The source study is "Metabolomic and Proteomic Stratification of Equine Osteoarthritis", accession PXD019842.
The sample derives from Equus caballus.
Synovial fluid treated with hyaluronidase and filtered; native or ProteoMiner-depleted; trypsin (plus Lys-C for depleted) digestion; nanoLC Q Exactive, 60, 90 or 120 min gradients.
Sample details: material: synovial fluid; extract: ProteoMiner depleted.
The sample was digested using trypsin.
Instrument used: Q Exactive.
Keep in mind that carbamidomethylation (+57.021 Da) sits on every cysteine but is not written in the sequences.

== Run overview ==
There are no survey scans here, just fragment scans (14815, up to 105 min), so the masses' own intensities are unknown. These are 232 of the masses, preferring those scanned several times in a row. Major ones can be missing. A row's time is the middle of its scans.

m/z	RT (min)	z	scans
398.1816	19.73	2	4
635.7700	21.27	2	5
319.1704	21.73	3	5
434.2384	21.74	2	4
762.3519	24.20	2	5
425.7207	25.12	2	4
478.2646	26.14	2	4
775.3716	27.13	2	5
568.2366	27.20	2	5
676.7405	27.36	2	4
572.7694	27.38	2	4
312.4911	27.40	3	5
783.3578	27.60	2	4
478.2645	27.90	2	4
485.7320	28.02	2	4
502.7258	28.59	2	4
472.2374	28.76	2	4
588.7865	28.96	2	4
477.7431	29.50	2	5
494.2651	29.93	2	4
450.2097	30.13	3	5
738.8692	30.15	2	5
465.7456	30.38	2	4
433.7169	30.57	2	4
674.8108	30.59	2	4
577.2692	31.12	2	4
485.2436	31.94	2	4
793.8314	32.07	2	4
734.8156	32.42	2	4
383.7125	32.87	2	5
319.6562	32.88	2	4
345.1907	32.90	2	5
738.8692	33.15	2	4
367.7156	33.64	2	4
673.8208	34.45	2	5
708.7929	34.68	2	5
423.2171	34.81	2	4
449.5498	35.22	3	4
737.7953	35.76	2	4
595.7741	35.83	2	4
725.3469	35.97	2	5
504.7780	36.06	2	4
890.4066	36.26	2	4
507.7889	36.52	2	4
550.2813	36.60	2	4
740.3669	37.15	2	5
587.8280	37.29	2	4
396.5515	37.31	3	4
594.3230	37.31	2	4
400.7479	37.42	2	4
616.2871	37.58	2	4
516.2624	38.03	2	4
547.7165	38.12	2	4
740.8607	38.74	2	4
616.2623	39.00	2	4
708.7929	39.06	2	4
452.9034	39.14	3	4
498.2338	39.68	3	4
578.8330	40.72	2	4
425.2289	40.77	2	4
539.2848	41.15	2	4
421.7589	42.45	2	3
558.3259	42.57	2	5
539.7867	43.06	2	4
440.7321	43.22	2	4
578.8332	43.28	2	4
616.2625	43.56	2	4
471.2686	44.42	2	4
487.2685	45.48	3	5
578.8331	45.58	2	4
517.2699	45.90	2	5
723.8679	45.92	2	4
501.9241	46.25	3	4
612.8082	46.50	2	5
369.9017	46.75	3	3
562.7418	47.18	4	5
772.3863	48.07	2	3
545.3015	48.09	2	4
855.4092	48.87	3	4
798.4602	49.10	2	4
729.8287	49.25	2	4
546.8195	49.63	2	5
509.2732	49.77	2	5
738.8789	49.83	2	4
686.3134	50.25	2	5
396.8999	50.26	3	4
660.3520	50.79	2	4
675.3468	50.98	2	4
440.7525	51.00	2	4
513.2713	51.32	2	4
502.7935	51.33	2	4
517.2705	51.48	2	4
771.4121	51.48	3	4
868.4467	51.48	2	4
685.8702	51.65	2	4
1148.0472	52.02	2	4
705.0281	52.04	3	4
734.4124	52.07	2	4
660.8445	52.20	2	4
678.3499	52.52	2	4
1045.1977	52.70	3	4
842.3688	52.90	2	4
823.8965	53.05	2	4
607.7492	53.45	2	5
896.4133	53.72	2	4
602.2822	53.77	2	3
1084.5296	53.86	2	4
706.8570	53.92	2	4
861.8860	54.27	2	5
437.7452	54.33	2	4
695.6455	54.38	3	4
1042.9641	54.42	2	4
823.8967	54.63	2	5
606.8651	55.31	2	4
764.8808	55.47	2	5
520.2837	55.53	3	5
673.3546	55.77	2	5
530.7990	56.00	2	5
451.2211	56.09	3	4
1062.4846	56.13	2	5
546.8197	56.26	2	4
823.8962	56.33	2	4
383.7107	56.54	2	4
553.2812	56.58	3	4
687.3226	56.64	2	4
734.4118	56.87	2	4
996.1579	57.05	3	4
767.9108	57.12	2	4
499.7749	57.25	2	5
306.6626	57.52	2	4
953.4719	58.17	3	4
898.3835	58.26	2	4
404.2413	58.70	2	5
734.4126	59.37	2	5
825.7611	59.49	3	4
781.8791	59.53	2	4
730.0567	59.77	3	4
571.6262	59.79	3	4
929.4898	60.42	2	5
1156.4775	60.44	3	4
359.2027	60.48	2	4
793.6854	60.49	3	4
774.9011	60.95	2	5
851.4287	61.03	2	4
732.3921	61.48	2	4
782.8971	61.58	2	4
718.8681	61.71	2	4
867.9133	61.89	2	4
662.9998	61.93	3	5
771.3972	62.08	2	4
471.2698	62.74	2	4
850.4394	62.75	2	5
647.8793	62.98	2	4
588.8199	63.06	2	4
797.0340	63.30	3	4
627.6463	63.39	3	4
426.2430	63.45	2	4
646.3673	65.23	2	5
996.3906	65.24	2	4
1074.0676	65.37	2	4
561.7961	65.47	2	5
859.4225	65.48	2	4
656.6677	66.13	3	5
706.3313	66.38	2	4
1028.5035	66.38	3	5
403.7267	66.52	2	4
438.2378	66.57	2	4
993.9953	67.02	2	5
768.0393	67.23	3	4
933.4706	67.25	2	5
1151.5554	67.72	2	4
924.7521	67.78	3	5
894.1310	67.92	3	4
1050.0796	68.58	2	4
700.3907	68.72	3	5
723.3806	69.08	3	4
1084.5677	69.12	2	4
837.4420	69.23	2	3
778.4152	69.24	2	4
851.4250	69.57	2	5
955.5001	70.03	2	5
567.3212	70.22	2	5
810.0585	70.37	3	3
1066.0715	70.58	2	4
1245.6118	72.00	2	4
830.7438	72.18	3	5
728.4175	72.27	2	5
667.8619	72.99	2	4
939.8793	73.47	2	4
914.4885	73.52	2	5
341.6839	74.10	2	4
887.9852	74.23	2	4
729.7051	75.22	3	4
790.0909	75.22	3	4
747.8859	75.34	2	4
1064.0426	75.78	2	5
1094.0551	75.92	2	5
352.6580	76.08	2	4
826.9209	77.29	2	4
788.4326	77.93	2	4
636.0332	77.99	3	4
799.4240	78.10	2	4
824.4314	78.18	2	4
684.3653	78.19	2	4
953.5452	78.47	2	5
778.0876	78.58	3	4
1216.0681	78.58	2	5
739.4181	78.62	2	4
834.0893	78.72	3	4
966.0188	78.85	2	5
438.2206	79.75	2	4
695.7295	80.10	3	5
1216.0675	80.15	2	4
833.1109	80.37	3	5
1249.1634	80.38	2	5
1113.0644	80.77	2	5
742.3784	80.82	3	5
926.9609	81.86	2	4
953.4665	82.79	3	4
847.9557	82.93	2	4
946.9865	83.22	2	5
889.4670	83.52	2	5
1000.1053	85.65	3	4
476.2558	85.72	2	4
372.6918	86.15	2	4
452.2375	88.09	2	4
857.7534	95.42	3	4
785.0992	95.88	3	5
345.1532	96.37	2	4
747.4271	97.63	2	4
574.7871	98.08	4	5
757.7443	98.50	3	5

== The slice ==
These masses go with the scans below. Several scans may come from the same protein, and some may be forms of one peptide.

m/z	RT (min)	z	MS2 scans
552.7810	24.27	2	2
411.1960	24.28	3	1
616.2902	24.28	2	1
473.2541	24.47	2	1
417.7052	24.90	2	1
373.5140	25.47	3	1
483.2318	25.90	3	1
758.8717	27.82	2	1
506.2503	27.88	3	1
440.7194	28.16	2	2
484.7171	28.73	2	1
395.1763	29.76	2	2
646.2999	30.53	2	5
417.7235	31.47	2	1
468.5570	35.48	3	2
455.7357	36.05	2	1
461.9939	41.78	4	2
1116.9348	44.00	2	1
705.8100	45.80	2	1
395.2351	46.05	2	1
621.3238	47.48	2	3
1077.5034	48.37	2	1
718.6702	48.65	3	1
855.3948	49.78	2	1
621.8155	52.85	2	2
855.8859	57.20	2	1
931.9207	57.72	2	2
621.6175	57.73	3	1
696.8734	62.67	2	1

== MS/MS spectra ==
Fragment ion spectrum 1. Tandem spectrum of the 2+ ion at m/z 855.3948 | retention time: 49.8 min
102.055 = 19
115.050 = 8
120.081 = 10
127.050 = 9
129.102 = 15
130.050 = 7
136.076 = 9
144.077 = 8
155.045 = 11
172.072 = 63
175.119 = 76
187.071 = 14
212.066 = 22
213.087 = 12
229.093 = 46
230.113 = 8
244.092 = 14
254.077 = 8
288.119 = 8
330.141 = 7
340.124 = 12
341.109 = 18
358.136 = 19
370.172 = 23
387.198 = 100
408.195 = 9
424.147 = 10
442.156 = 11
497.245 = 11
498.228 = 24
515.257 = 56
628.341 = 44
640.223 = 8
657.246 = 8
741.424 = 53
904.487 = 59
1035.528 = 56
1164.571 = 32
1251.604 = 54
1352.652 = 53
Top hit: NGGETSEMYLIQPDR, probability 0.99
Assigned peaks:
102.055 = 19 immonium E
115.050 = 8 GG internal
120.081 = 10 ?
127.050 = 9 ?
129.102 = 15 ?
130.050 = 7 ?
136.076 = 9 immonium Y
144.077 = 8 a2
155.045 = 11 b2-NH3
172.072 = 63 b2
175.119 = 76 y1
187.071 = 14 GE internal
212.066 = 22 b3-NH3
213.087 = 12 PD internal
229.093 = 46 b3
230.113 = 8 ?
244.092 = 14 GGE internal
254.077 = 8 ?
288.119 = 8 GET internal
330.141 = 7 a4
340.124 = 12 b4-H2O
341.109 = 18 b4-NH3
358.136 = 19 b4
370.172 = 23 y3-NH3
387.198 = 100 y3
408.195 = 9 MYL internal
424.147 = 10 ?
442.156 = 11 b5-NH3
497.245 = 11 y4-H2O
498.228 = 24 y4-NH3
515.257 = 56 y4
628.341 = 44 y5
640.223 = 8 ?
657.246 = 8 b7-H2O
741.424 = 53 y6
904.487 = 59 y7
1035.528 = 56 y8
1164.571 = 32 y9
1251.604 = 54 y10
1352.652 = 53 y11

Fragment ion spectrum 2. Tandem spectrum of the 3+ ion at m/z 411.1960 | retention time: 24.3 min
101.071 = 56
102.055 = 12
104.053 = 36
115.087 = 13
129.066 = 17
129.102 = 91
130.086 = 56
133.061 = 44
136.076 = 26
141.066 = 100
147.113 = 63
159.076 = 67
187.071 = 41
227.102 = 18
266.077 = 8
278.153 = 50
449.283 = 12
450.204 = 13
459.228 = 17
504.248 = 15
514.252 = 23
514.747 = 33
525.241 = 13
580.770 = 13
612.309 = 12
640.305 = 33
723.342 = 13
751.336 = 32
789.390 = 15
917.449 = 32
Top hit: ADQGAERPEMK, probability 0.99
Assigned peaks:
101.071 = 56 immonium Q
102.055 = 12 immonium E
104.053 = 36 immonium M
115.087 = 13 ?
129.066 = 17 GA internal
129.102 = 91 y1-H2O
130.086 = 56 y1-NH3
133.061 = 44 ?
136.076 = 26 ?
141.066 = 100 ?
147.113 = 63 y1
159.076 = 67 a2
187.071 = 41 b2
227.102 = 18 PE internal
266.077 = 8 ?
278.153 = 50 y2
449.283 = 12 ?
450.204 = 13 ?
459.228 = 17 y8(2+)
504.248 = 15 y4
514.252 = 23 y9-H2O(2+)
514.747 = 33 y9-NH3(2+)
525.241 = 13 ?
580.770 = 13 y10(2+)
612.309 = 12 ?
640.305 = 33 ?
723.342 = 13 ?
751.336 = 32 ?
789.390 = 15 y6
917.449 = 32 y8

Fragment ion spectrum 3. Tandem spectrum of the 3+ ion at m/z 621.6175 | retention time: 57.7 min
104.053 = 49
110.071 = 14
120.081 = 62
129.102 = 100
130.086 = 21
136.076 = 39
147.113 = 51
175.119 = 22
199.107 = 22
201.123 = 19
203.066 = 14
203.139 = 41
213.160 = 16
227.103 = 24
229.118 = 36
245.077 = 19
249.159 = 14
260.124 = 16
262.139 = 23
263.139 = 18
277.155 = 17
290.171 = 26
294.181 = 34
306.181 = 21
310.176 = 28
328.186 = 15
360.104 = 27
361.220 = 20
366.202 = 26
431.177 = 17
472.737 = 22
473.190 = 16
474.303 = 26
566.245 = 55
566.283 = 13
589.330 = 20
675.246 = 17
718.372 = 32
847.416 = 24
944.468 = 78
Top hit: SDLDEDIMPEEDIVSR, probability 0.99
Assigned peaks:
104.053 = 49 immonium M
110.071 = 14 ?
120.081 = 62 ?
129.102 = 100 ?
130.086 = 21 ?
136.076 = 39 ?
147.113 = 51 ?
175.119 = 22 y1
199.107 = 22 ?
201.123 = 19 ?
203.066 = 14 b2
203.139 = 41 ?
213.160 = 16 ?
227.103 = 24 ?
229.118 = 36 ?
245.077 = 19 ?
249.159 = 14 ?
260.124 = 16 ?
262.139 = 23 ?
263.139 = 18 ?
277.155 = 17 ?
290.171 = 26 ?
294.181 = 34 ?
306.181 = 21 ?
310.176 = 28 ?
328.186 = 15 DIV internal
360.104 = 27 DED internal
361.220 = 20 y3
366.202 = 26 ?
431.177 = 17 b4
472.737 = 22 y8(2+)
473.190 = 16 DLDE internal
474.303 = 26 y4
566.245 = 55 ?
566.283 = 13 ?
589.330 = 20 y5
675.246 = 17 b6
718.372 = 32 y6
847.416 = 24 y7
944.468 = 78 y8

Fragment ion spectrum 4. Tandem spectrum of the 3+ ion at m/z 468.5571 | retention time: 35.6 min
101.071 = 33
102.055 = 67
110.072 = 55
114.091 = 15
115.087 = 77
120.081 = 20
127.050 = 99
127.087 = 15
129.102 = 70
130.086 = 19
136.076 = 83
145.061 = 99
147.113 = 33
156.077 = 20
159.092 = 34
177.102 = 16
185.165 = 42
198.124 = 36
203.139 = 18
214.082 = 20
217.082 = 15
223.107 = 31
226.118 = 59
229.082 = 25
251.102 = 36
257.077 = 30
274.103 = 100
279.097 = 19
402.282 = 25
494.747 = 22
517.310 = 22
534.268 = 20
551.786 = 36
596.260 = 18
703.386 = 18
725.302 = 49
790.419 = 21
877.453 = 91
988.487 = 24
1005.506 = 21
Top hit: GDEPQSSWDRVK, probability 0.99
Assigned peaks:
101.071 = 33 immonium Q
102.055 = 67 immonium E
110.072 = 55 ?
114.091 = 15 ?
115.087 = 77 ?
120.081 = 20 ?
127.050 = 99 ?
127.087 = 15 ?
129.102 = 70 y1-H2O
130.086 = 19 y1-NH3
136.076 = 83 ?
145.061 = 99 a2
147.113 = 33 y1
156.077 = 20 ?
159.092 = 34 immonium W
177.102 = 16 ?
185.165 = 42 ?
198.124 = 36 ?
203.139 = 18 ?
214.082 = 20 ?
217.082 = 15 ?
223.107 = 31 ?
226.118 = 59 ?
229.082 = 25 ?
251.102 = 36 ?
257.077 = 30 ?
274.103 = 100 a3
279.097 = 19 ?
402.282 = 25 y3
494.747 = 22 y8-NH3(2+)
517.310 = 22 y4
534.268 = 20 ?
551.786 = 36 y9(2+)
596.260 = 18 ?
703.386 = 18 y5
725.302 = 49 ?
790.419 = 21 y6
877.453 = 91 y7
988.487 = 24 y8-NH3
1005.506 = 21 y8

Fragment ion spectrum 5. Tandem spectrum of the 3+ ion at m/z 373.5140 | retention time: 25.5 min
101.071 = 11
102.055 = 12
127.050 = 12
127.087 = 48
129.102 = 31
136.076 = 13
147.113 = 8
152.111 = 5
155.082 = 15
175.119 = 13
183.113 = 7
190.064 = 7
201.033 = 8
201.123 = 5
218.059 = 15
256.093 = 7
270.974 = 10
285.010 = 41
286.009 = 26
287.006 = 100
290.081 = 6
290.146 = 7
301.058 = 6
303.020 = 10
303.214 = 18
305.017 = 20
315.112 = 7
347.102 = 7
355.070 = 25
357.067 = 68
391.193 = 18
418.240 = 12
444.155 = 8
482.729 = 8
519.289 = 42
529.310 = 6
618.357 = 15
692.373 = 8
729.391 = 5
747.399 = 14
Top hit: GPGCEVTDRK, probability 0.99
Assigned peaks:
101.071 = 11 ?
102.055 = 12 immonium E
127.050 = 12 ?
127.087 = 48 a2
129.102 = 31 y1-H2O
136.076 = 13 ?
147.113 = 8 y1
152.111 = 5 y2(2+)
155.082 = 15 b2
175.119 = 13 ?
183.113 = 7 ?
190.064 = 7 ?
201.033 = 8 ?
201.123 = 5 ?
218.059 = 15 ?
256.093 = 7 ?
270.974 = 10 ?
285.010 = 41 ?
286.009 = 26 ?
287.006 = 100 ?
290.081 = 6 ?
290.146 = 7 ?
301.058 = 6 ?
303.020 = 10 ?
303.214 = 18 y2
305.017 = 20 ?
315.112 = 7 PGC internal
347.102 = 7 GCE internal
355.070 = 25 ?
357.067 = 68 ?
391.193 = 18 ?
418.240 = 12 y3
444.155 = 8 PGCE internal
482.729 = 8 y8(2+)
519.289 = 42 y4
529.310 = 6 ?
618.357 = 15 y5
692.373 = 8 ?
729.391 = 5 y6-H2O
747.399 = 14 y6

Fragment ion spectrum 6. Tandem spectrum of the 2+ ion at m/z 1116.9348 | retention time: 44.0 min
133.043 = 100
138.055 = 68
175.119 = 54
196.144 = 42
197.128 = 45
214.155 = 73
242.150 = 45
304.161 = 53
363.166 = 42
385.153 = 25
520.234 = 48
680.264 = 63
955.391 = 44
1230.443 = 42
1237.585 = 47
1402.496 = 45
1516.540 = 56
Top hit: QLCSLDNGDCDQFCSEER, probability 0.99
Assigned peaks:
133.043 = 100 immonium C(cam)
138.055 = 68 ?
175.119 = 54 y1
196.144 = 42 ?
197.128 = 45 ?
214.155 = 73 a2
242.150 = 45 b2
304.161 = 53 y2
363.166 = 42 ?
385.153 = 25 b3-NH3
520.234 = 48 y4
680.264 = 63 y5
955.391 = 44 y7
1230.443 = 42 y9
1237.585 = 47 ?
1402.496 = 45 y11
1516.540 = 56 y12

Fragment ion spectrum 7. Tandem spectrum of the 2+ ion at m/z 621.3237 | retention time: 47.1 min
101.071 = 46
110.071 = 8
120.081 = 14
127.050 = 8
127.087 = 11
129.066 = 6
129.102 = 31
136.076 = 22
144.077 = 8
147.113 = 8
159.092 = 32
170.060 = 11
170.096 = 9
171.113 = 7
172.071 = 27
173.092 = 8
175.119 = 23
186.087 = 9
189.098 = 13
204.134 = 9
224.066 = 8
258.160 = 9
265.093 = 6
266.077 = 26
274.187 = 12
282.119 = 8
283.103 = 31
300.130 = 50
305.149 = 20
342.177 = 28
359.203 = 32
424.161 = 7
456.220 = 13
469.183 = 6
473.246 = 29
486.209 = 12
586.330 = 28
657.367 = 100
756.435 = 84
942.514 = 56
Top hit: NGQWVALNPSR, probability 0.99
Assigned peaks:
101.071 = 46 immonium Q
110.071 = 8 ?
120.081 = 14 ?
127.050 = 8 ?
127.087 = 11 ?
129.066 = 6 ?
129.102 = 31 ?
136.076 = 22 ?
144.077 = 8 a2
147.113 = 8 ?
159.092 = 32 immonium W
170.060 = 11 ?
170.096 = 9 ?
171.113 = 7 VA internal
172.071 = 27 b2
173.092 = 8 ?
175.119 = 23 y1
186.087 = 9 GQ internal
189.098 = 13 ?
204.134 = 9 ?
224.066 = 8 ?
258.160 = 9 ?
265.093 = 6 ?
266.077 = 26 ?
274.187 = 12 ?
282.119 = 8 b3-H2O
283.103 = 31 b3-NH3
300.130 = 50 b3
305.149 = 20 ?
342.177 = 28 y3-NH3
359.203 = 32 y3
424.161 = 7 ?
456.220 = 13 y4-NH3
469.183 = 6 b4-NH3
473.246 = 29 y4
486.209 = 12 b4
586.330 = 28 y5
657.367 = 100 y6
756.435 = 84 y7
942.514 = 56 y8

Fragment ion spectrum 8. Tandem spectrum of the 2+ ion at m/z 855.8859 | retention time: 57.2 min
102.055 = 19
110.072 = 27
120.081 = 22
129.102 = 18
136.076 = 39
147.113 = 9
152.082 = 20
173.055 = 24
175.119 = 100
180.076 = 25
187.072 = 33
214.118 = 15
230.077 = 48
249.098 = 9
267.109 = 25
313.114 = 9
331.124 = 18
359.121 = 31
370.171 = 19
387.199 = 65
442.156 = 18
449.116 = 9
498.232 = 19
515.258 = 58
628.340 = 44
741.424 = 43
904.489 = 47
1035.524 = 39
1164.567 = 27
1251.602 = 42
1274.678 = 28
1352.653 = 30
Against scan 1, this peptide measures about 0.98 Da heavier. Recurring here: that scan's y4, y5, y6, y7, y8, y9, y10 and y11. Moved by the same mass: that scan's b2 to 173.055, b3 to 230.077, b4 to 359.121.
Top hit: N(+0.98)GGETSEMYLIQPDR, probability 0.98
Assigned peaks:
102.055 = 19 immonium E
110.072 = 27 ?
120.081 = 22 ?
129.102 = 18 ?
136.076 = 39 immonium Y
147.113 = 9 ?
152.082 = 20 ?
173.055 = 24 b2
175.119 = 100 y1
180.076 = 25 ?
187.072 = 33 GE internal
214.118 = 15 ?
230.077 = 48 b3
249.098 = 9 ?
267.109 = 25 ?
313.114 = 9 ?
331.124 = 18 a4
359.121 = 31 b4
370.171 = 19 y3-NH3
387.199 = 65 y3
442.156 = 18 b5-H2O
449.116 = 9 ?
498.232 = 19 y4-NH3
515.258 = 58 y4
628.340 = 44 y5
741.424 = 43 y6
904.489 = 47 y7
1035.524 = 39 y8
1164.567 = 27 y9
1251.602 = 42 y10
1274.678 = 28 ?
1352.653 = 30 y11

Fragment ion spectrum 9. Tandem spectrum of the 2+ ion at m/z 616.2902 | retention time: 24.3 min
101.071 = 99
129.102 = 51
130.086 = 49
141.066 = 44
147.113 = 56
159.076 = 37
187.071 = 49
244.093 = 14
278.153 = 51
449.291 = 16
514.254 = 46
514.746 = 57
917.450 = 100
Same neutral mass as scan 2, at another charge and at about the same time. Recurring here: that scan's b2, y1, y2 and y8.
Top hit: ADQGAERPEMK, probability 0.90
Assigned peaks:
101.071 = 99 immonium Q
129.102 = 51 y1-H2O
130.086 = 49 y1-NH3
141.066 = 44 ?
147.113 = 56 y1
159.076 = 37 a2
187.071 = 49 b2
244.093 = 14 DQ internal
278.153 = 51 y2
449.291 = 16 ?
514.254 = 46 y9-H2O(2+)
514.746 = 57 y9-NH3(2+)
917.450 = 100 y8

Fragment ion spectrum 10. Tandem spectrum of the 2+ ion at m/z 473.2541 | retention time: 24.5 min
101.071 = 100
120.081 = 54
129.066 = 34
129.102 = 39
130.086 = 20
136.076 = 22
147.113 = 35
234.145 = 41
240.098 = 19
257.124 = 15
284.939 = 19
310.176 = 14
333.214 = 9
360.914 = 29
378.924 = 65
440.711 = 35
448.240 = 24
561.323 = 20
Top hit: GAQQIDVSK, probability 0.99
Assigned peaks:
101.071 = 100 a2
120.081 = 54 ?
129.066 = 34 b2
129.102 = 39 y1-H2O
130.086 = 20 y1-NH3
136.076 = 22 ?
147.113 = 35 y1
234.145 = 41 y2
240.098 = 19 b3-NH3
257.124 = 15 b3
284.939 = 19 ?
310.176 = 14 ?
333.214 = 9 y3
360.914 = 29 ?
378.924 = 65 ?
440.711 = 35 ?
448.240 = 24 y4
561.323 = 20 y5

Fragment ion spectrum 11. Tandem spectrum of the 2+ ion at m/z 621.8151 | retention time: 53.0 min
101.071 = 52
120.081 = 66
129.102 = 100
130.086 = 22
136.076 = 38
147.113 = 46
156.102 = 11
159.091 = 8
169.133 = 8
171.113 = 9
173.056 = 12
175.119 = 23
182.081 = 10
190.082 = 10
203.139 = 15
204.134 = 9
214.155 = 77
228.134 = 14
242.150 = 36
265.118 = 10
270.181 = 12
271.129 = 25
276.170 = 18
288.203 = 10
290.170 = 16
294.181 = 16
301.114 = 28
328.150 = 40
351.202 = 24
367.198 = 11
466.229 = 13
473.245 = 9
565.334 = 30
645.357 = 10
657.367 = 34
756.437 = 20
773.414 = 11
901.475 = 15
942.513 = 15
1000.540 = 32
Against scan 7, the neutral mass is about 0.98 Da heavier. The peaks in common include that scan's y1, y4, y6, y7 and y8. Shifted by that mass: scan 7's b2 to 173.056, b3 to 301.114.
Top hit: N(+0.98)GQWVALNPSR, probability 0.95
Assigned peaks:
101.071 = 52 immonium Q
120.081 = 66 ?
129.102 = 100 ?
130.086 = 22 ?
136.076 = 38 ?
147.113 = 46 ?
156.102 = 11 ?
159.091 = 8 immonium W
169.133 = 8 ?
171.113 = 9 ?
173.056 = 12 b2
175.119 = 23 y1
182.081 = 10 ?
190.082 = 10 ?
203.139 = 15 ?
204.134 = 9 ?
214.155 = 77 ?
228.134 = 14 ?
242.150 = 36 ?
265.118 = 10 ?
270.181 = 12 ?
271.129 = 25 ?
276.170 = 18 ?
288.203 = 10 ?
290.170 = 16 ?
294.181 = 16 ?
301.114 = 28 b3
328.150 = 40 ?
351.202 = 24 ?
367.198 = 11 ?
466.229 = 13 ?
473.245 = 9 y4
565.334 = 30 ?
645.357 = 10 ?
657.367 = 34 y6
756.437 = 20 y7
773.414 = 11 ?
901.475 = 15 ?
942.513 = 15 y8
1000.540 = 32 ?

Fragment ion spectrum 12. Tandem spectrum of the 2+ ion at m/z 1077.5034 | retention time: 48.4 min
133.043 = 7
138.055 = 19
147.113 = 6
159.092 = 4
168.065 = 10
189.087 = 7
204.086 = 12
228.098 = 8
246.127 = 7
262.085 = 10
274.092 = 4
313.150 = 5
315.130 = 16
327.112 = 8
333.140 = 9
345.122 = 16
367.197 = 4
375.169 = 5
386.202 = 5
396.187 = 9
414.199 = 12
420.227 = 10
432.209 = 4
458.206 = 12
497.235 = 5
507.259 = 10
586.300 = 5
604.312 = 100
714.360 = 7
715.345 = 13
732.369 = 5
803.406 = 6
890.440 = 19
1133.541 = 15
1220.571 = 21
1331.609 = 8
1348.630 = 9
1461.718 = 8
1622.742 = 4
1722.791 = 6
Top hit: TSGSVTCLQSGWSAQPSCIK, probability 0.99
Assigned peaks:
133.043 = 7 immonium C(cam)
138.055 = 19 ?
147.113 = 6 y1
159.092 = 4 immonium W
168.065 = 10 ?
189.087 = 7 b2
204.086 = 12 ?
228.098 = 8 b3-H2O
246.127 = 7 ?
262.085 = 10 TC internal
274.092 = 4 ?
313.150 = 5 QPS internal
315.130 = 16 b4-H2O
327.112 = 8 PSC-H2O internal
333.140 = 9 b4
345.122 = 16 PSC internal
367.197 = 4 ?
375.169 = 5 TCL internal
386.202 = 5 LQSG internal
396.187 = 9 ?
414.199 = 12 b5-H2O
420.227 = 10 y3
432.209 = 4 b5
458.206 = 12 PSCI internal
497.235 = 5 ?
507.259 = 10 y4
586.300 = 5 y5-H2O
604.312 = 100 y5
714.360 = 7 y6-H2O
715.345 = 13 y6-NH3
732.369 = 5 y6
803.406 = 6 y7
890.440 = 19 y8
1133.541 = 15 y10
1220.571 = 21 y11
1331.609 = 8 y12-NH3
1348.630 = 9 y12
1461.718 = 8 y13
1622.742 = 4 ?
1722.791 = 6 y15

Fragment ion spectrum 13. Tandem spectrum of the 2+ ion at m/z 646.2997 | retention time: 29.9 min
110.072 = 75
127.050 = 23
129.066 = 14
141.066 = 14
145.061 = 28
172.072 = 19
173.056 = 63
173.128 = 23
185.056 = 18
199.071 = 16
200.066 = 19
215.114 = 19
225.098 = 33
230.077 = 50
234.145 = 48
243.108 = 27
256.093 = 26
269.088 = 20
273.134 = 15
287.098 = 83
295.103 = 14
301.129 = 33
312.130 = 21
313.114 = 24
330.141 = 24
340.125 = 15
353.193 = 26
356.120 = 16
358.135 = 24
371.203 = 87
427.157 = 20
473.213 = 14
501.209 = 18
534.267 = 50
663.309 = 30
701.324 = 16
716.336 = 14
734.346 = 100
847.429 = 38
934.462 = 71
Top hit: DGGGASLAEYHSK, probability 0.99
Assigned peaks:
110.072 = 75 immonium H
127.050 = 23 ?
129.066 = 14 GA internal
141.066 = 14 ?
145.061 = 28 a2
172.072 = 19 GGG internal
173.056 = 63 b2
173.128 = 23 ?
185.056 = 18 ?
199.071 = 16 ?
200.066 = 19 ?
215.114 = 19 ?
225.098 = 33 HS internal
230.077 = 50 b3
234.145 = 48 y2
243.108 = 27 GGGA internal
256.093 = 26 ?
269.088 = 20 b4-H2O
273.134 = 15 YH-CO internal
287.098 = 83 b4
295.103 = 14 ?
301.129 = 33 YH internal
312.130 = 21 ?
313.114 = 24 ?
330.141 = 24 a5
340.125 = 15 b5-H2O
353.193 = 26 y3-H2O
356.120 = 16 ?
358.135 = 24 b5
371.203 = 87 y3
427.157 = 20 b6-H2O
473.213 = 14 ?
501.209 = 18 AEYH internal
534.267 = 50 y4
663.309 = 30 y5
701.324 = 16 ?
716.336 = 14 y6-H2O
734.346 = 100 y6
847.429 = 38 y7
934.462 = 71 y8

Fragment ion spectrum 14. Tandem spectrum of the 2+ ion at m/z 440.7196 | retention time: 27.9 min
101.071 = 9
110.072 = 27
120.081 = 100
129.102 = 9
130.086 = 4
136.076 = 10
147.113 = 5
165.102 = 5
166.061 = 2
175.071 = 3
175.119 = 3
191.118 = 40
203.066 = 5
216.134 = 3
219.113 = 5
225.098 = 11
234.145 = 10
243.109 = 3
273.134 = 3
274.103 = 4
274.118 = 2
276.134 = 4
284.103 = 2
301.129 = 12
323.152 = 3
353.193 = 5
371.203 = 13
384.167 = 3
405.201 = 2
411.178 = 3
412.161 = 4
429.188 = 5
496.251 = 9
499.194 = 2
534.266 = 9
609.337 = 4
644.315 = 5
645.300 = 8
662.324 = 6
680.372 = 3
Top hit: AFQYHSK, probability 0.99
Assigned peaks:
101.071 = 9 immonium Q
110.072 = 27 immonium H
120.081 = 100 immonium F
129.102 = 9 y1-H2O
130.086 = 4 y1-NH3
136.076 = 10 immonium Y
147.113 = 5 y1
165.102 = 5 ?
166.061 = 2 ?
175.071 = 3 ?
175.119 = 3 ?
191.118 = 40 a2
203.066 = 5 ?
216.134 = 3 y2-H2O
219.113 = 5 b2
225.098 = 11 HS internal
234.145 = 10 y2
243.109 = 3 ?
273.134 = 3 YH-CO internal
274.103 = 4 ?
274.118 = 2 ?
276.134 = 4 FQ internal
284.103 = 2 ?
301.129 = 12 YH internal
323.152 = 3 y5-NH3(2+)
353.193 = 5 y3-H2O
371.203 = 13 y3
384.167 = 3 ?
405.201 = 2 y6(2+)
411.178 = 3 ?
412.161 = 4 ?
429.188 = 5 QYH internal
496.251 = 9 ?
499.194 = 2 ?
534.266 = 9 y4
609.337 = 4 ?
644.315 = 5 y5-H2O
645.300 = 8 y5-NH3
662.324 = 6 y5
680.372 = 3 ?

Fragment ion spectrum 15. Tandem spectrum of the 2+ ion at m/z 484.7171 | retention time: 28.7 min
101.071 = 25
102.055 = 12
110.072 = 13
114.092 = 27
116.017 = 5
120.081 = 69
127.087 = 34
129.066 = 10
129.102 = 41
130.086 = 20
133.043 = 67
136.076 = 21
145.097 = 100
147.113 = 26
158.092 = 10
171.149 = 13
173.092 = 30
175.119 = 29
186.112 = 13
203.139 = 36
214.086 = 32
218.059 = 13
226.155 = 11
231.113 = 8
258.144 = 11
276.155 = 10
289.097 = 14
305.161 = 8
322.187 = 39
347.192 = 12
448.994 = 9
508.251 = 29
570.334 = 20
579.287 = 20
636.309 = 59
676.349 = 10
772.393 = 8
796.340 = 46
Top hit: TACGAGEFR, probability 0.99
Assigned peaks:
101.071 = 25 GA-CO internal
102.055 = 12 immonium E
110.072 = 13 ?
114.092 = 27 ?
116.017 = 5 ?
120.081 = 69 immonium F
127.087 = 34 ?
129.066 = 10 GA internal
129.102 = 41 ?
130.086 = 20 ?
133.043 = 67 immonium C(cam)
136.076 = 21 ?
145.097 = 100 a2
147.113 = 26 ?
158.092 = 10 y1-NH3
171.149 = 13 ?
173.092 = 30 b2
175.119 = 29 y1
186.112 = 13 ?
203.139 = 36 ?
214.086 = 32 ?
218.059 = 13 CG internal
226.155 = 11 ?
231.113 = 8 ?
258.144 = 11 ?
276.155 = 10 ?
289.097 = 14 ACG internal
305.161 = 8 y2-NH3
322.187 = 39 y2
347.192 = 12 ?
448.994 = 9 ?
508.251 = 29 y4
570.334 = 20 ?
579.287 = 20 y5
636.309 = 59 y6
676.349 = 10 ?
772.393 = 8 ?
796.340 = 46 y7

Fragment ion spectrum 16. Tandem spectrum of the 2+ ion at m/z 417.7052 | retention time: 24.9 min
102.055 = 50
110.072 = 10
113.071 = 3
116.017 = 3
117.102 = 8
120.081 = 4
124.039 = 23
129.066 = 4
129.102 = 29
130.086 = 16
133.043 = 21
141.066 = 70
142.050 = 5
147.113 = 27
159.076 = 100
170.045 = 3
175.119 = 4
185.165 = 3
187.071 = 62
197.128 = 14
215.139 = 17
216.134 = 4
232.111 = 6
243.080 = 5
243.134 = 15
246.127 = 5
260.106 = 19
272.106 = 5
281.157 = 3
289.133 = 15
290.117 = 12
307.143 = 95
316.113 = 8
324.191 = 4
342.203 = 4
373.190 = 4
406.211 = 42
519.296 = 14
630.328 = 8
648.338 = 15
Top hit: GEEIVCK, probability 0.99
Assigned peaks:
102.055 = 50 immonium E
110.072 = 10 ?
113.071 = 3 ?
116.017 = 3 ?
117.102 = 8 ?
120.081 = 4 ?
124.039 = 23 ?
129.066 = 4 ?
129.102 = 29 y1-H2O
130.086 = 16 y1-NH3
133.043 = 21 immonium C(cam)
141.066 = 70 ?
142.050 = 5 ?
147.113 = 27 y1
159.076 = 100 a2
170.045 = 3 ?
175.119 = 4 ?
185.165 = 3 ?
187.071 = 62 b2
197.128 = 14 ?
215.139 = 17 EI-CO internal
216.134 = 4 ?
232.111 = 6 VC-CO internal
243.080 = 5 ?
243.134 = 15 EI internal
246.127 = 5 ?
260.106 = 19 VC internal
272.106 = 5 ?
281.157 = 3 ?
289.133 = 15 y2-H2O
290.117 = 12 y2-NH3
307.143 = 95 y2
316.113 = 8 b3
324.191 = 4 EIV-H2O internal
342.203 = 4 EIV internal
373.190 = 4 IVC internal
406.211 = 42 y3
519.296 = 14 y4
630.328 = 8 y5-H2O
648.338 = 15 y5

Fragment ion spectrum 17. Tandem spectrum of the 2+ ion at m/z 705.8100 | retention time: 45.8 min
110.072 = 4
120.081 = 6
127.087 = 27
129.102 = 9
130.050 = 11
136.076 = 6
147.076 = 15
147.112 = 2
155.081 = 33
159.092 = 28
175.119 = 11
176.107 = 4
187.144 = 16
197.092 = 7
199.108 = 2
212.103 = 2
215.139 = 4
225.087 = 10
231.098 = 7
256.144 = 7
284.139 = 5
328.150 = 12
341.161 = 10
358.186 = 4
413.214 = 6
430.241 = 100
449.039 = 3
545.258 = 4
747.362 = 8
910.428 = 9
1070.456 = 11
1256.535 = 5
Top hit: GPWCYTTDPGTR, probability 0.99
Assigned peaks:
110.072 = 4 ?
120.081 = 6 ?
127.087 = 27 a2
129.102 = 9 ?
130.050 = 11 ?
136.076 = 6 immonium Y
147.076 = 15 ?
147.112 = 2 ?
155.081 = 33 b2
159.092 = 28 immonium W
175.119 = 11 y1
176.107 = 4 ?
187.144 = 16 ?
197.092 = 7 ?
199.108 = 2 ?
212.103 = 2 ?
215.139 = 4 ?
225.087 = 10 ?
231.098 = 7 ?
256.144 = 7 PW-CO internal
284.139 = 5 PW internal
328.150 = 12 ?
341.161 = 10 b3
358.186 = 4 ?
413.214 = 6 y4-NH3
430.241 = 100 y4
449.039 = 3 ?
545.258 = 4 ?
747.362 = 8 y7
910.428 = 9 y8
1070.456 = 11 y9
1256.535 = 5 y10

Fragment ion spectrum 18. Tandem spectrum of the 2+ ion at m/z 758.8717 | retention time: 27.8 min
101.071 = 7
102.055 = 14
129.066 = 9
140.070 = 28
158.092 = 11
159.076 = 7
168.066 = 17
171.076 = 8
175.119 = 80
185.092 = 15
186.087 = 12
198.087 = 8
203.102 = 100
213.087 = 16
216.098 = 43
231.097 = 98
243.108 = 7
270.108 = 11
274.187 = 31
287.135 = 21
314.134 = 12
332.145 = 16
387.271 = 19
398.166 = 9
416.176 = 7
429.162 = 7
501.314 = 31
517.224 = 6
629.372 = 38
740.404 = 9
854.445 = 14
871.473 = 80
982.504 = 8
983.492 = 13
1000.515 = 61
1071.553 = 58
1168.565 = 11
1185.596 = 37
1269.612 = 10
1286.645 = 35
Top hit: TETNAENQQNLVR, probability 0.99
Assigned peaks:
101.071 = 7 immonium Q
102.055 = 14 immonium E
129.066 = 9 ?
140.070 = 28 ?
158.092 = 11 y1-NH3
159.076 = 7 ?
168.066 = 17 ?
171.076 = 8 ?
175.119 = 80 y1
185.092 = 15 ?
186.087 = 12 NA internal
198.087 = 8 TN-H2O internal
203.102 = 100 a2
213.087 = 16 b2-H2O
216.098 = 43 TN internal
231.097 = 98 b2
243.108 = 7 NQ internal
270.108 = 11 ?
274.187 = 31 y2
287.135 = 21 TNA internal
314.134 = 12 b3-H2O
332.145 = 16 b3
387.271 = 19 y3
398.166 = 9 ?
416.176 = 7 ETNA internal
429.162 = 7 b4-NH3
501.314 = 31 y4
517.224 = 6 b5
629.372 = 38 y5
740.404 = 9 y6-NH3
854.445 = 14 y7-NH3
871.473 = 80 y7
982.504 = 8 y8-H2O
983.492 = 13 y8-NH3
1000.515 = 61 y8
1071.553 = 58 y9
1168.565 = 11 y10-NH3
1185.596 = 37 y10
1269.612 = 10 y11-NH3
1286.645 = 35 y11

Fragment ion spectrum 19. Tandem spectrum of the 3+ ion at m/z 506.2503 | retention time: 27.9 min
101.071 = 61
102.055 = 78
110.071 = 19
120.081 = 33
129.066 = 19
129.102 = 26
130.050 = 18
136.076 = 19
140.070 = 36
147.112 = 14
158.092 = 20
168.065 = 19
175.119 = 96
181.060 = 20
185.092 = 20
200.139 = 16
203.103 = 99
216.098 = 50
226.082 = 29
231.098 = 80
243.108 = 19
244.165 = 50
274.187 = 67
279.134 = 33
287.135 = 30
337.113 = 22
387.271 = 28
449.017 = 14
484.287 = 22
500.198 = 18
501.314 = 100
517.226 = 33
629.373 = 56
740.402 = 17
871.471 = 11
The same neutral mass as scan 18, at another charge and at about the same time. Shared peaks include scan 18's b2, b5, y1, y2, y3, y4, y5 and y7.
Top hit: TETNAENQQNLVR, probability 0.99
Assigned peaks:
101.071 = 61 immonium Q
102.055 = 78 immonium E
110.071 = 19 ?
120.081 = 33 ?
129.066 = 19 ?
129.102 = 26 ?
130.050 = 18 ?
136.076 = 19 ?
140.070 = 36 ?
147.112 = 14 ?
158.092 = 20 y1-NH3
168.065 = 19 ?
175.119 = 96 y1
181.060 = 20 ?
185.092 = 20 ?
200.139 = 16 ?
203.103 = 99 a2
216.098 = 50 TN internal
226.082 = 29 ?
231.098 = 80 b2
243.108 = 19 NQ internal
244.165 = 50 ?
274.187 = 67 y2
279.134 = 33 ?
287.135 = 30 TNA internal
337.113 = 22 ?
387.271 = 28 y3
449.017 = 14 ?
484.287 = 22 y4-NH3
500.198 = 18 b5-NH3
501.314 = 100 y4
517.226 = 33 b5
629.373 = 56 y5
740.402 = 17 y6-NH3
871.471 = 11 y7

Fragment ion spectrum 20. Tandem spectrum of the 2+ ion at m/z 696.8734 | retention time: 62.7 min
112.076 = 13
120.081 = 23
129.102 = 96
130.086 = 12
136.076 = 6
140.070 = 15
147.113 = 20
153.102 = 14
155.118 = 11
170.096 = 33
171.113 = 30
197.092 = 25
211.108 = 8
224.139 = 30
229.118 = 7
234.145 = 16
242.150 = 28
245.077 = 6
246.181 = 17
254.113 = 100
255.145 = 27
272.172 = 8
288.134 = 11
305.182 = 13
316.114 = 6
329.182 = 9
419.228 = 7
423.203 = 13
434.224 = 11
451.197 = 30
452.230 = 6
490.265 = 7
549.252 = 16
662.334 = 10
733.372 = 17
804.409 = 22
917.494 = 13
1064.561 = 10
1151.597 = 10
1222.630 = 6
Top hit: KSM(+15.99)LLAAQQVCK, probability 0.90
Assigned peaks:
112.076 = 13 ?
120.081 = 23 ?
129.102 = 96 y1-H2O
130.086 = 12 y1-NH3
136.076 = 6 ?
140.070 = 15 ?
147.113 = 20 y1
153.102 = 14 ?
155.118 = 11 ?
170.096 = 33 ?
171.113 = 30 ?
197.092 = 25 ?
211.108 = 8 ?
224.139 = 30 ?
229.118 = 7 ?
234.145 = 16 ?
242.150 = 28 ?
245.077 = 6 ?
246.181 = 17 ?
254.113 = 100 ?
255.145 = 27 ?
272.172 = 8 ?
288.134 = 11 ?
305.182 = 13 ?
316.114 = 6 ?
329.182 = 9 ?
419.228 = 7 ?
423.203 = 13 ?
434.224 = 11 ?
451.197 = 30 ?
452.230 = 6 ?
490.265 = 7 ?
549.252 = 16 ?
662.334 = 10 y5
733.372 = 17 y6
804.409 = 22 y7
917.494 = 13 y8
1064.561 = 10 ?
1151.597 = 10 ?
1222.630 = 6 ?

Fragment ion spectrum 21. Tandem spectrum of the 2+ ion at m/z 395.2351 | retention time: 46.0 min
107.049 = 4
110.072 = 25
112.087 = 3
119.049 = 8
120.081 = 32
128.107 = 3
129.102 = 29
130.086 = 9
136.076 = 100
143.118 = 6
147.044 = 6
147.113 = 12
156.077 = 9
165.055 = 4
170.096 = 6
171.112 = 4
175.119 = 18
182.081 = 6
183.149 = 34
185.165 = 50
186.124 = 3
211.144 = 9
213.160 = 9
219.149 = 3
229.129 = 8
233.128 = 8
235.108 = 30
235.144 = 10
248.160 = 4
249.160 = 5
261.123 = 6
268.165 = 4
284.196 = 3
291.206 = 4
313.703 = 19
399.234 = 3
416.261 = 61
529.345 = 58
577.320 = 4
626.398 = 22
Top hit: YPLGLAR, probability 0.95
Assigned peaks:
107.049 = 4 ?
110.072 = 25 ?
112.087 = 3 immonium R-NH3
119.049 = 8 ?
120.081 = 32 ?
128.107 = 3 ?
129.102 = 29 ?
130.086 = 9 ?
136.076 = 100 immonium Y
143.118 = 6 LG-CO internal
147.044 = 6 ?
147.113 = 12 ?
156.077 = 9 ?
165.055 = 4 ?
170.096 = 6 ?
171.112 = 4 LG internal
175.119 = 18 y1
182.081 = 6 ?
183.149 = 34 PL-CO internal
185.165 = 50 ?
186.124 = 3 ?
211.144 = 9 PL internal
213.160 = 9 ?
219.149 = 3 ?
229.129 = 8 y2-NH3
233.128 = 8 a2
235.108 = 30 ?
235.144 = 10 ?
248.160 = 4 ?
249.160 = 5 ?
261.123 = 6 b2
268.165 = 4 PLG internal
284.196 = 3 LGL internal
291.206 = 4 ?
313.703 = 19 y6(2+)
399.234 = 3 y4-NH3
416.261 = 61 y4
529.345 = 58 y5
577.320 = 4 ?
626.398 = 22 y6

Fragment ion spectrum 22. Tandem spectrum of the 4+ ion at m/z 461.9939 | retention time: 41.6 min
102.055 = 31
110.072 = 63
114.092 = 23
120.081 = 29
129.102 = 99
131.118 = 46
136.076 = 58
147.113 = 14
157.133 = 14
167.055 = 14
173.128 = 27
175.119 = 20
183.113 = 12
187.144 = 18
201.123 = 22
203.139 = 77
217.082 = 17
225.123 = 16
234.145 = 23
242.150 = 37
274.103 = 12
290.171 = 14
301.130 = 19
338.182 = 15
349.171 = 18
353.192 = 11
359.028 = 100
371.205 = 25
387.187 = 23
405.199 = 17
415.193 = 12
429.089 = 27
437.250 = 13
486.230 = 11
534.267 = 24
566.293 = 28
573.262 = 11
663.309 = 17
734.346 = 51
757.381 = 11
Against scan 13, the neutral mass is about 553.36 Da heavier. The peaks in common include that scan's y2, y3, y4, y5 and y6.
Top hit: LQALKDGGGASLAEYHSK, probability 0.90
Assigned peaks:
102.055 = 31 immonium E
110.072 = 63 immonium H
114.092 = 23 ?
120.081 = 29 ?
129.102 = 99 y1-H2O
131.118 = 46 ?
136.076 = 58 immonium Y
147.113 = 14 y1
157.133 = 14 ?
167.055 = 14 ?
173.128 = 27 ?
175.119 = 20 ?
183.113 = 12 ?
187.144 = 18 ?
201.123 = 22 ?
203.139 = 77 ?
217.082 = 17 ?
225.123 = 16 b2-NH3
234.145 = 23 y2
242.150 = 37 b2
274.103 = 12 ?
290.171 = 14 ?
301.130 = 19 ?
338.182 = 15 ?
349.171 = 18 ?
353.192 = 11 y3-H2O
359.028 = 100 ?
371.205 = 25 y3
387.187 = 23 ?
405.199 = 17 ?
415.193 = 12 ?
429.089 = 27 ?
437.250 = 13 ?
486.230 = 11 ?
534.267 = 24 y4
566.293 = 28 ?
573.262 = 11 ?
663.309 = 17 y5
734.346 = 51 y6
757.381 = 11 ?

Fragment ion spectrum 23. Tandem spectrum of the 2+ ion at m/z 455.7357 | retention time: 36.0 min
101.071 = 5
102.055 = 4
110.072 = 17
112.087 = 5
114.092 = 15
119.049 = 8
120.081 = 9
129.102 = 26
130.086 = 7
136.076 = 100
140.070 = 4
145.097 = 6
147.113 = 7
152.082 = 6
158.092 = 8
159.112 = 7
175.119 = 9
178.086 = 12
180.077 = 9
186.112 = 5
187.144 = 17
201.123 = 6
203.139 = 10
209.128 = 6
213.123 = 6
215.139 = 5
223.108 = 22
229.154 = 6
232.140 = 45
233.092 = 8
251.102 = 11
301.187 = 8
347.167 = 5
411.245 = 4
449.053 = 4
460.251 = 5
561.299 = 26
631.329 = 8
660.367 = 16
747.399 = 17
Top hit: YSVTLDGR, probability 0.99
Assigned peaks:
101.071 = 5 ?
102.055 = 4 ?
110.072 = 17 ?
112.087 = 5 immonium R-NH3
114.092 = 15 ?
119.049 = 8 ?
120.081 = 9 ?
129.102 = 26 ?
130.086 = 7 ?
136.076 = 100 immonium Y
140.070 = 4 ?
145.097 = 6 ?
147.113 = 7 ?
152.082 = 6 ?
158.092 = 8 y1-NH3
159.112 = 7 ?
175.119 = 9 y1
178.086 = 12 ?
180.077 = 9 ?
186.112 = 5 ?
187.144 = 17 TL-CO internal
201.123 = 6 VT internal
203.139 = 10 ?
209.128 = 6 ?
213.123 = 6 ?
215.139 = 5 TL internal
223.108 = 22 a2
229.154 = 6 ?
232.140 = 45 y2
233.092 = 8 b2-H2O
251.102 = 11 b2
301.187 = 8 ?
347.167 = 5 y3
411.245 = 4 ?
449.053 = 4 ?
460.251 = 5 y4
561.299 = 26 y5
631.329 = 8 ?
660.367 = 16 y6
747.399 = 17 y7

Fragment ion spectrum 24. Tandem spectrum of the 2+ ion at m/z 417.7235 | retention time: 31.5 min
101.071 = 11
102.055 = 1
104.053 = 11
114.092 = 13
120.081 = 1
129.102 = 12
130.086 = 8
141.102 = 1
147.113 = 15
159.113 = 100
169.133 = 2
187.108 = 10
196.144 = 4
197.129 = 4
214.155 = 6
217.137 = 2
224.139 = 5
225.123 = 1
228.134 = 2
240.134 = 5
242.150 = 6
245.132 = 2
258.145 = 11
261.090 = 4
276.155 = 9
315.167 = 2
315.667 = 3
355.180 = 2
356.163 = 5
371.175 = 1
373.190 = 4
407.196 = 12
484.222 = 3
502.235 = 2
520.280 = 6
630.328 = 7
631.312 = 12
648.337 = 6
Top hit: SVQLMEK, probability 0.99
Assigned peaks:
101.071 = 11 immonium Q
102.055 = 1 immonium E
104.053 = 11 immonium M
114.092 = 13 ?
120.081 = 1 ?
129.102 = 12 y1-H2O
130.086 = 8 y1-NH3
141.102 = 1 ?
147.113 = 15 y1
159.113 = 100 a2
169.133 = 2 ?
187.108 = 10 b2
196.144 = 4 ?
197.129 = 4 ?
214.155 = 6 QL-CO internal
217.137 = 2 LM-CO internal
224.139 = 5 ?
225.123 = 1 ?
228.134 = 2 VQ internal
240.134 = 5 ?
242.150 = 6 QL internal
245.132 = 2 LM internal
258.145 = 11 y2-H2O
261.090 = 4 ME internal
276.155 = 9 y2
315.167 = 2 b3
315.667 = 3 y5-H2O(2+)
355.180 = 2 ?
356.163 = 5 ?
371.175 = 1 ?
373.190 = 4 QLM internal
407.196 = 12 y3
484.222 = 3 ?
502.235 = 2 QLME internal
520.280 = 6 y4
630.328 = 7 y5-H2O
631.312 = 12 y5-NH3
648.337 = 6 y5

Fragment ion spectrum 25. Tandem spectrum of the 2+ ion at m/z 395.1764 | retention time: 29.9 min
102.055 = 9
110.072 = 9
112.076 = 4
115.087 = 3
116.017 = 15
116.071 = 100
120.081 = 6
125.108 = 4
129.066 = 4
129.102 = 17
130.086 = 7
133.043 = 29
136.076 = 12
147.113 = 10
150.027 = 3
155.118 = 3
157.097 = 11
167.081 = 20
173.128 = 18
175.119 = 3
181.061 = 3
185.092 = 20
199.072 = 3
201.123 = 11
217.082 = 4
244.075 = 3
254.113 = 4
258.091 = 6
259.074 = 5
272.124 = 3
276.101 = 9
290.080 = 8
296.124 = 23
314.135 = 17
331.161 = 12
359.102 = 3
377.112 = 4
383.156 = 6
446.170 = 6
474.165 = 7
Top hit: unidentified

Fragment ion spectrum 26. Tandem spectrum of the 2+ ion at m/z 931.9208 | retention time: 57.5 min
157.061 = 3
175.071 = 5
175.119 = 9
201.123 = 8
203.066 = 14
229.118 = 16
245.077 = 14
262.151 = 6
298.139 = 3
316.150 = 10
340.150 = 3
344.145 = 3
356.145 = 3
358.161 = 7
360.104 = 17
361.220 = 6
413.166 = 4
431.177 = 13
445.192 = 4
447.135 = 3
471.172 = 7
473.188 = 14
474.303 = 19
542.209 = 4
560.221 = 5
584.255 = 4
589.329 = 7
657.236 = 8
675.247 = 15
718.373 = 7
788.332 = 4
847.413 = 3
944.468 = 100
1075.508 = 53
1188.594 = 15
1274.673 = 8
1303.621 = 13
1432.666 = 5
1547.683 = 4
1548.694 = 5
The same neutral mass as scan 3, at another charge and at about the same time. Recurring here: that scan's b6, y1, y3, y4, y5, y6, y7 and y8.
Top hit: SDLDEDIMPEEDIVSR, probability 0.99
Assigned peaks:
157.061 = 3 ?
175.071 = 5 a2
175.119 = 9 y1
201.123 = 8 DL-CO internal
203.066 = 14 b2
229.118 = 16 DL internal
245.077 = 14 DE internal
262.151 = 6 y2
298.139 = 3 b3-H2O
316.150 = 10 b3
340.150 = 3 LDE-H2O internal
344.145 = 3 DLD internal
356.145 = 3 PEE internal
358.161 = 7 LDE internal
360.104 = 17 DED internal
361.220 = 6 y3
413.166 = 4 b4-H2O
431.177 = 13 b4
445.192 = 4 ?
447.135 = 3 ?
471.172 = 7 PEED internal
473.188 = 14 DLDE internal
474.303 = 19 y4
542.209 = 4 b5-H2O
560.221 = 5 b5
584.255 = 4 PEEDI internal
589.329 = 7 y5
657.236 = 8 b6-H2O
675.247 = 15 b6
718.373 = 7 y6
788.332 = 4 b7
847.413 = 3 y7
944.468 = 100 y8
1075.508 = 53 y9
1188.594 = 15 y10
1274.673 = 8 ?
1303.621 = 13 y11
1432.666 = 5 y12
1547.683 = 4 y13
1548.694 = 5 y13 M+1

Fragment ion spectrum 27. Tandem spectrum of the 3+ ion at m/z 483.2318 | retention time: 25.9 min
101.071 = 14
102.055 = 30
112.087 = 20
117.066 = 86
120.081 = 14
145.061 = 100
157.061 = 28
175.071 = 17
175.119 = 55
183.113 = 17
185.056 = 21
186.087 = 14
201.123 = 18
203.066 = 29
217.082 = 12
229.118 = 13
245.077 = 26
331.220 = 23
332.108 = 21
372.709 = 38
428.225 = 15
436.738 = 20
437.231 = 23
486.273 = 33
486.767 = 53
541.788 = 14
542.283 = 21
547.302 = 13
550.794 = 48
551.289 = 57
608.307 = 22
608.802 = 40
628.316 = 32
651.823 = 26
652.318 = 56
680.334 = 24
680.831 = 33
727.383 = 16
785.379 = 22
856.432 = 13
Top hit: SGSDEVQ(+0.98)VGQERR, probability 0.98
Assigned peaks:
101.071 = 14 immonium Q
102.055 = 30 immonium E
112.087 = 20 immonium R-NH3
117.066 = 86 a2
120.081 = 14 ?
145.061 = 100 b2
157.061 = 28 ?
175.071 = 17 SD-CO internal
175.119 = 55 y1
183.113 = 17 ?
185.056 = 21 SD-H2O internal
186.087 = 14 GQ internal
201.123 = 18 EV-CO internal
203.066 = 29 SD internal
217.082 = 12 DE-CO internal
229.118 = 13 EV internal
245.077 = 26 DE internal
331.220 = 23 y2
332.108 = 21 SDE internal
372.709 = 38 y6(2+)
428.225 = 15 y7-H2O(2+)
436.738 = 20 ?
437.231 = 23 y7(2+)
486.273 = 33 ?
486.767 = 53 y8(2+)
541.788 = 14 ?
542.283 = 21 y9-H2O(2+)
547.302 = 13 ?
550.794 = 48 ?
551.289 = 57 y9(2+)
608.307 = 22 ?
608.802 = 40 y10(2+)
628.316 = 32 y5-NH3
651.823 = 26 ?
652.318 = 56 y11(2+)
680.334 = 24 ?
680.831 = 33 y12(2+)
727.383 = 16 y6-NH3
785.379 = 22 ?
856.432 = 13 y7-NH3

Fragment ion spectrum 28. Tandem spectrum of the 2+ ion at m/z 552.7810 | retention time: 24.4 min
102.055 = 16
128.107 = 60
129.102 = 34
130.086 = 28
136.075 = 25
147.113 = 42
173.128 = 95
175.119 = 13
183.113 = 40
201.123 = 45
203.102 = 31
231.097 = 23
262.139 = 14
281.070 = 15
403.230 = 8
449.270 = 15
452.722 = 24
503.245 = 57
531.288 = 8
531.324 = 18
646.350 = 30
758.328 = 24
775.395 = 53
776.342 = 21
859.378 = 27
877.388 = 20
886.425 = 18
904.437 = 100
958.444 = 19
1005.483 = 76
Top hit: VTEEDRLDK, probability 0.99
Assigned peaks:
102.055 = 16 immonium E
128.107 = 60 ?
129.102 = 34 y1-H2O
130.086 = 28 y1-NH3
136.075 = 25 ?
147.113 = 42 y1
173.128 = 95 a2
175.119 = 13 ?
183.113 = 40 b2-H2O
201.123 = 45 b2
203.102 = 31 TE-CO internal
231.097 = 23 TE internal
262.139 = 14 y2
281.070 = 15 ?
403.230 = 8 ?
449.270 = 15 ?
452.722 = 24 y7(2+)
503.245 = 57 y8(2+)
531.288 = 8 ?
531.324 = 18 y4
646.350 = 30 y5
758.328 = 24 ?
775.395 = 53 y6
776.342 = 21 ?
859.378 = 27 ?
877.388 = 20 ?
886.425 = 18 y7-H2O
904.437 = 100 y7
958.444 = 19 b8
1005.483 = 76 y8

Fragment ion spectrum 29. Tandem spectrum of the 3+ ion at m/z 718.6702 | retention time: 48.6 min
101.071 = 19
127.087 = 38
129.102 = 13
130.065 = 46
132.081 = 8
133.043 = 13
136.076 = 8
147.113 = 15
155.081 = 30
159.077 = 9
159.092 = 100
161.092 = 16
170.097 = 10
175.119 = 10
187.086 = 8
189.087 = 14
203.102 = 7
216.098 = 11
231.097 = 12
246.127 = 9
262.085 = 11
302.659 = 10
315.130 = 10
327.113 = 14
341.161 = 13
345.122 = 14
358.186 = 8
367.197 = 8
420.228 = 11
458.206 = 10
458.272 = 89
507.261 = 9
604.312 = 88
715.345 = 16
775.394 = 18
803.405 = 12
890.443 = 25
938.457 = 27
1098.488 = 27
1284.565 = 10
The same neutral mass as scan 12, in a different charge state and at about the same time. Recurring here: that scan's b2, y1, y3, y4, y5, y7 and y8.
Top hit: TSGSVTCLQSGWSAQPSCIK, probability 0.90
Assigned peaks:
101.071 = 19 immonium Q
127.087 = 38 ?
129.102 = 13 y1-H2O
130.065 = 46 ?
132.081 = 8 ?
133.043 = 13 immonium C(cam)
136.076 = 8 ?
147.113 = 15 y1
155.081 = 30 ?
159.077 = 9 ?
159.092 = 100 immonium W
161.092 = 16 a2
170.097 = 10 ?
175.119 = 10 ?
187.086 = 8 ?
189.087 = 14 b2
203.102 = 7 ?
216.098 = 11 ?
231.097 = 12 ?
246.127 = 9 ?
262.085 = 11 ?
302.659 = 10 y5(2+)
315.130 = 10 b4-H2O
327.113 = 14 PSC-H2O internal
341.161 = 13 ?
345.122 = 14 PSC internal
358.186 = 8 ?
367.197 = 8 ?
420.228 = 11 y3
458.206 = 10 PSCI internal
458.272 = 89 ?
507.261 = 9 y4
604.312 = 88 y5
715.345 = 16 y6-NH3
775.394 = 18 ?
803.405 = 12 y7
890.443 = 25 y8
938.457 = 27 ?
1098.488 = 27 ?
1284.565 = 10 ?

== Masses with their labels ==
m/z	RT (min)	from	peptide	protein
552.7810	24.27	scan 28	VTEEDRLDK	Complement C3 (A0A9L0RG95)
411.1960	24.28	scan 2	ADQGAERPEMK	CFI
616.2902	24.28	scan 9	ADQGAERPEMK	CFI
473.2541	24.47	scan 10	GAQQIDVSK	PLG
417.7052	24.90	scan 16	GEEIVCK	CFH
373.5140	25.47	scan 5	GPGCEVTDRK	C8B
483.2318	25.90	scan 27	SGSDEVQ(+0.98)VGQERR	Complement C3 (A0A9L0RG95)
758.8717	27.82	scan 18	TETNAENQQNLVR	F10
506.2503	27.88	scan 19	TETNAENQQNLVR	F10
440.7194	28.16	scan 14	AFQYHSK	PLG
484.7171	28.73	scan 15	TACGAGEFR	LRP1
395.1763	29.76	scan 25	unassigned	-
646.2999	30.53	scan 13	DGGGASLAEYHSK	APOA1
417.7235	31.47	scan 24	SVQLMEK	Complement C3 (A0A9L0RG95)
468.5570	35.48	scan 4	GDEPQSSWDRVK	APOA1
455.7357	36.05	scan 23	YSVTLDGR	BLVRB
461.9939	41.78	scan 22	LQALKDGGGASLAEYHSK	APOA1
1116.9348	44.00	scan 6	QLCSLDNGDCDQFCSEER	F10
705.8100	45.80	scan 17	GPWCYTTDPGTR	PLG
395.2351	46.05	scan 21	YPLGLAR	Complement C3 (A0A9L0RG95)
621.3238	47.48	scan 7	NGQWVALNPSR	CFH
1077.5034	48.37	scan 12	TSGSVTCLQSGWSAQPSCIK	CFH
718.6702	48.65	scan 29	TSGSVTCLQSGWSAQPSCIK	CFH
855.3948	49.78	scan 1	NGGETSEMYLIQPDR	FGB
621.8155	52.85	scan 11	N(+0.98)GQWVALNPSR	CFH
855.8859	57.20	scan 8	N(+0.98)GGETSEMYLIQPDR	FGB
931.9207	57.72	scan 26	SDLDEDIMPEEDIVSR	Complement C3 (A0A9L0RG95)
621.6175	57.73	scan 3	SDLDEDIMPEEDIVSR	Complement C3 (A0A9L0RG95)
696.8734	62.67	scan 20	KSM(+15.99)LLAAQQVCK	TFAP2C

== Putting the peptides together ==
- Scans 3, 21, 24, 26, 27 and 28: 5 peptides of Complement C3 (C3, A0A9L0RG95). These scans cover residues 744-750, 815-837, 1600-1608 and 1644-1656 of its 1736 residues.
- Scans 4, 13 and 22: 3 peptides of Apolipoprotein A-I (APOA1, A0A9L0RR06). These scans cover residues 24-35 and 186-203 of its 251 residues.
- Scans 6, 18 and 19: 2 peptides of Coagulation factor X (F10, F6TDH5). These scans cover residues 127-144 and 223-235 of its 485 residues.
- Scans 7, 11, 12, 16 and 29: 3 peptides of Complement factor H (CFH, F7E3H8). These scans cover residues 76-86, 496-515 and 854-860 of its 1192 residues.
- Scans 10, 14 and 17: 3 peptides of Plasminogen (PLG, A0A9L0SQ87). These scans cover residues 130-136, 228-239 and 716-724 of its 878 residues.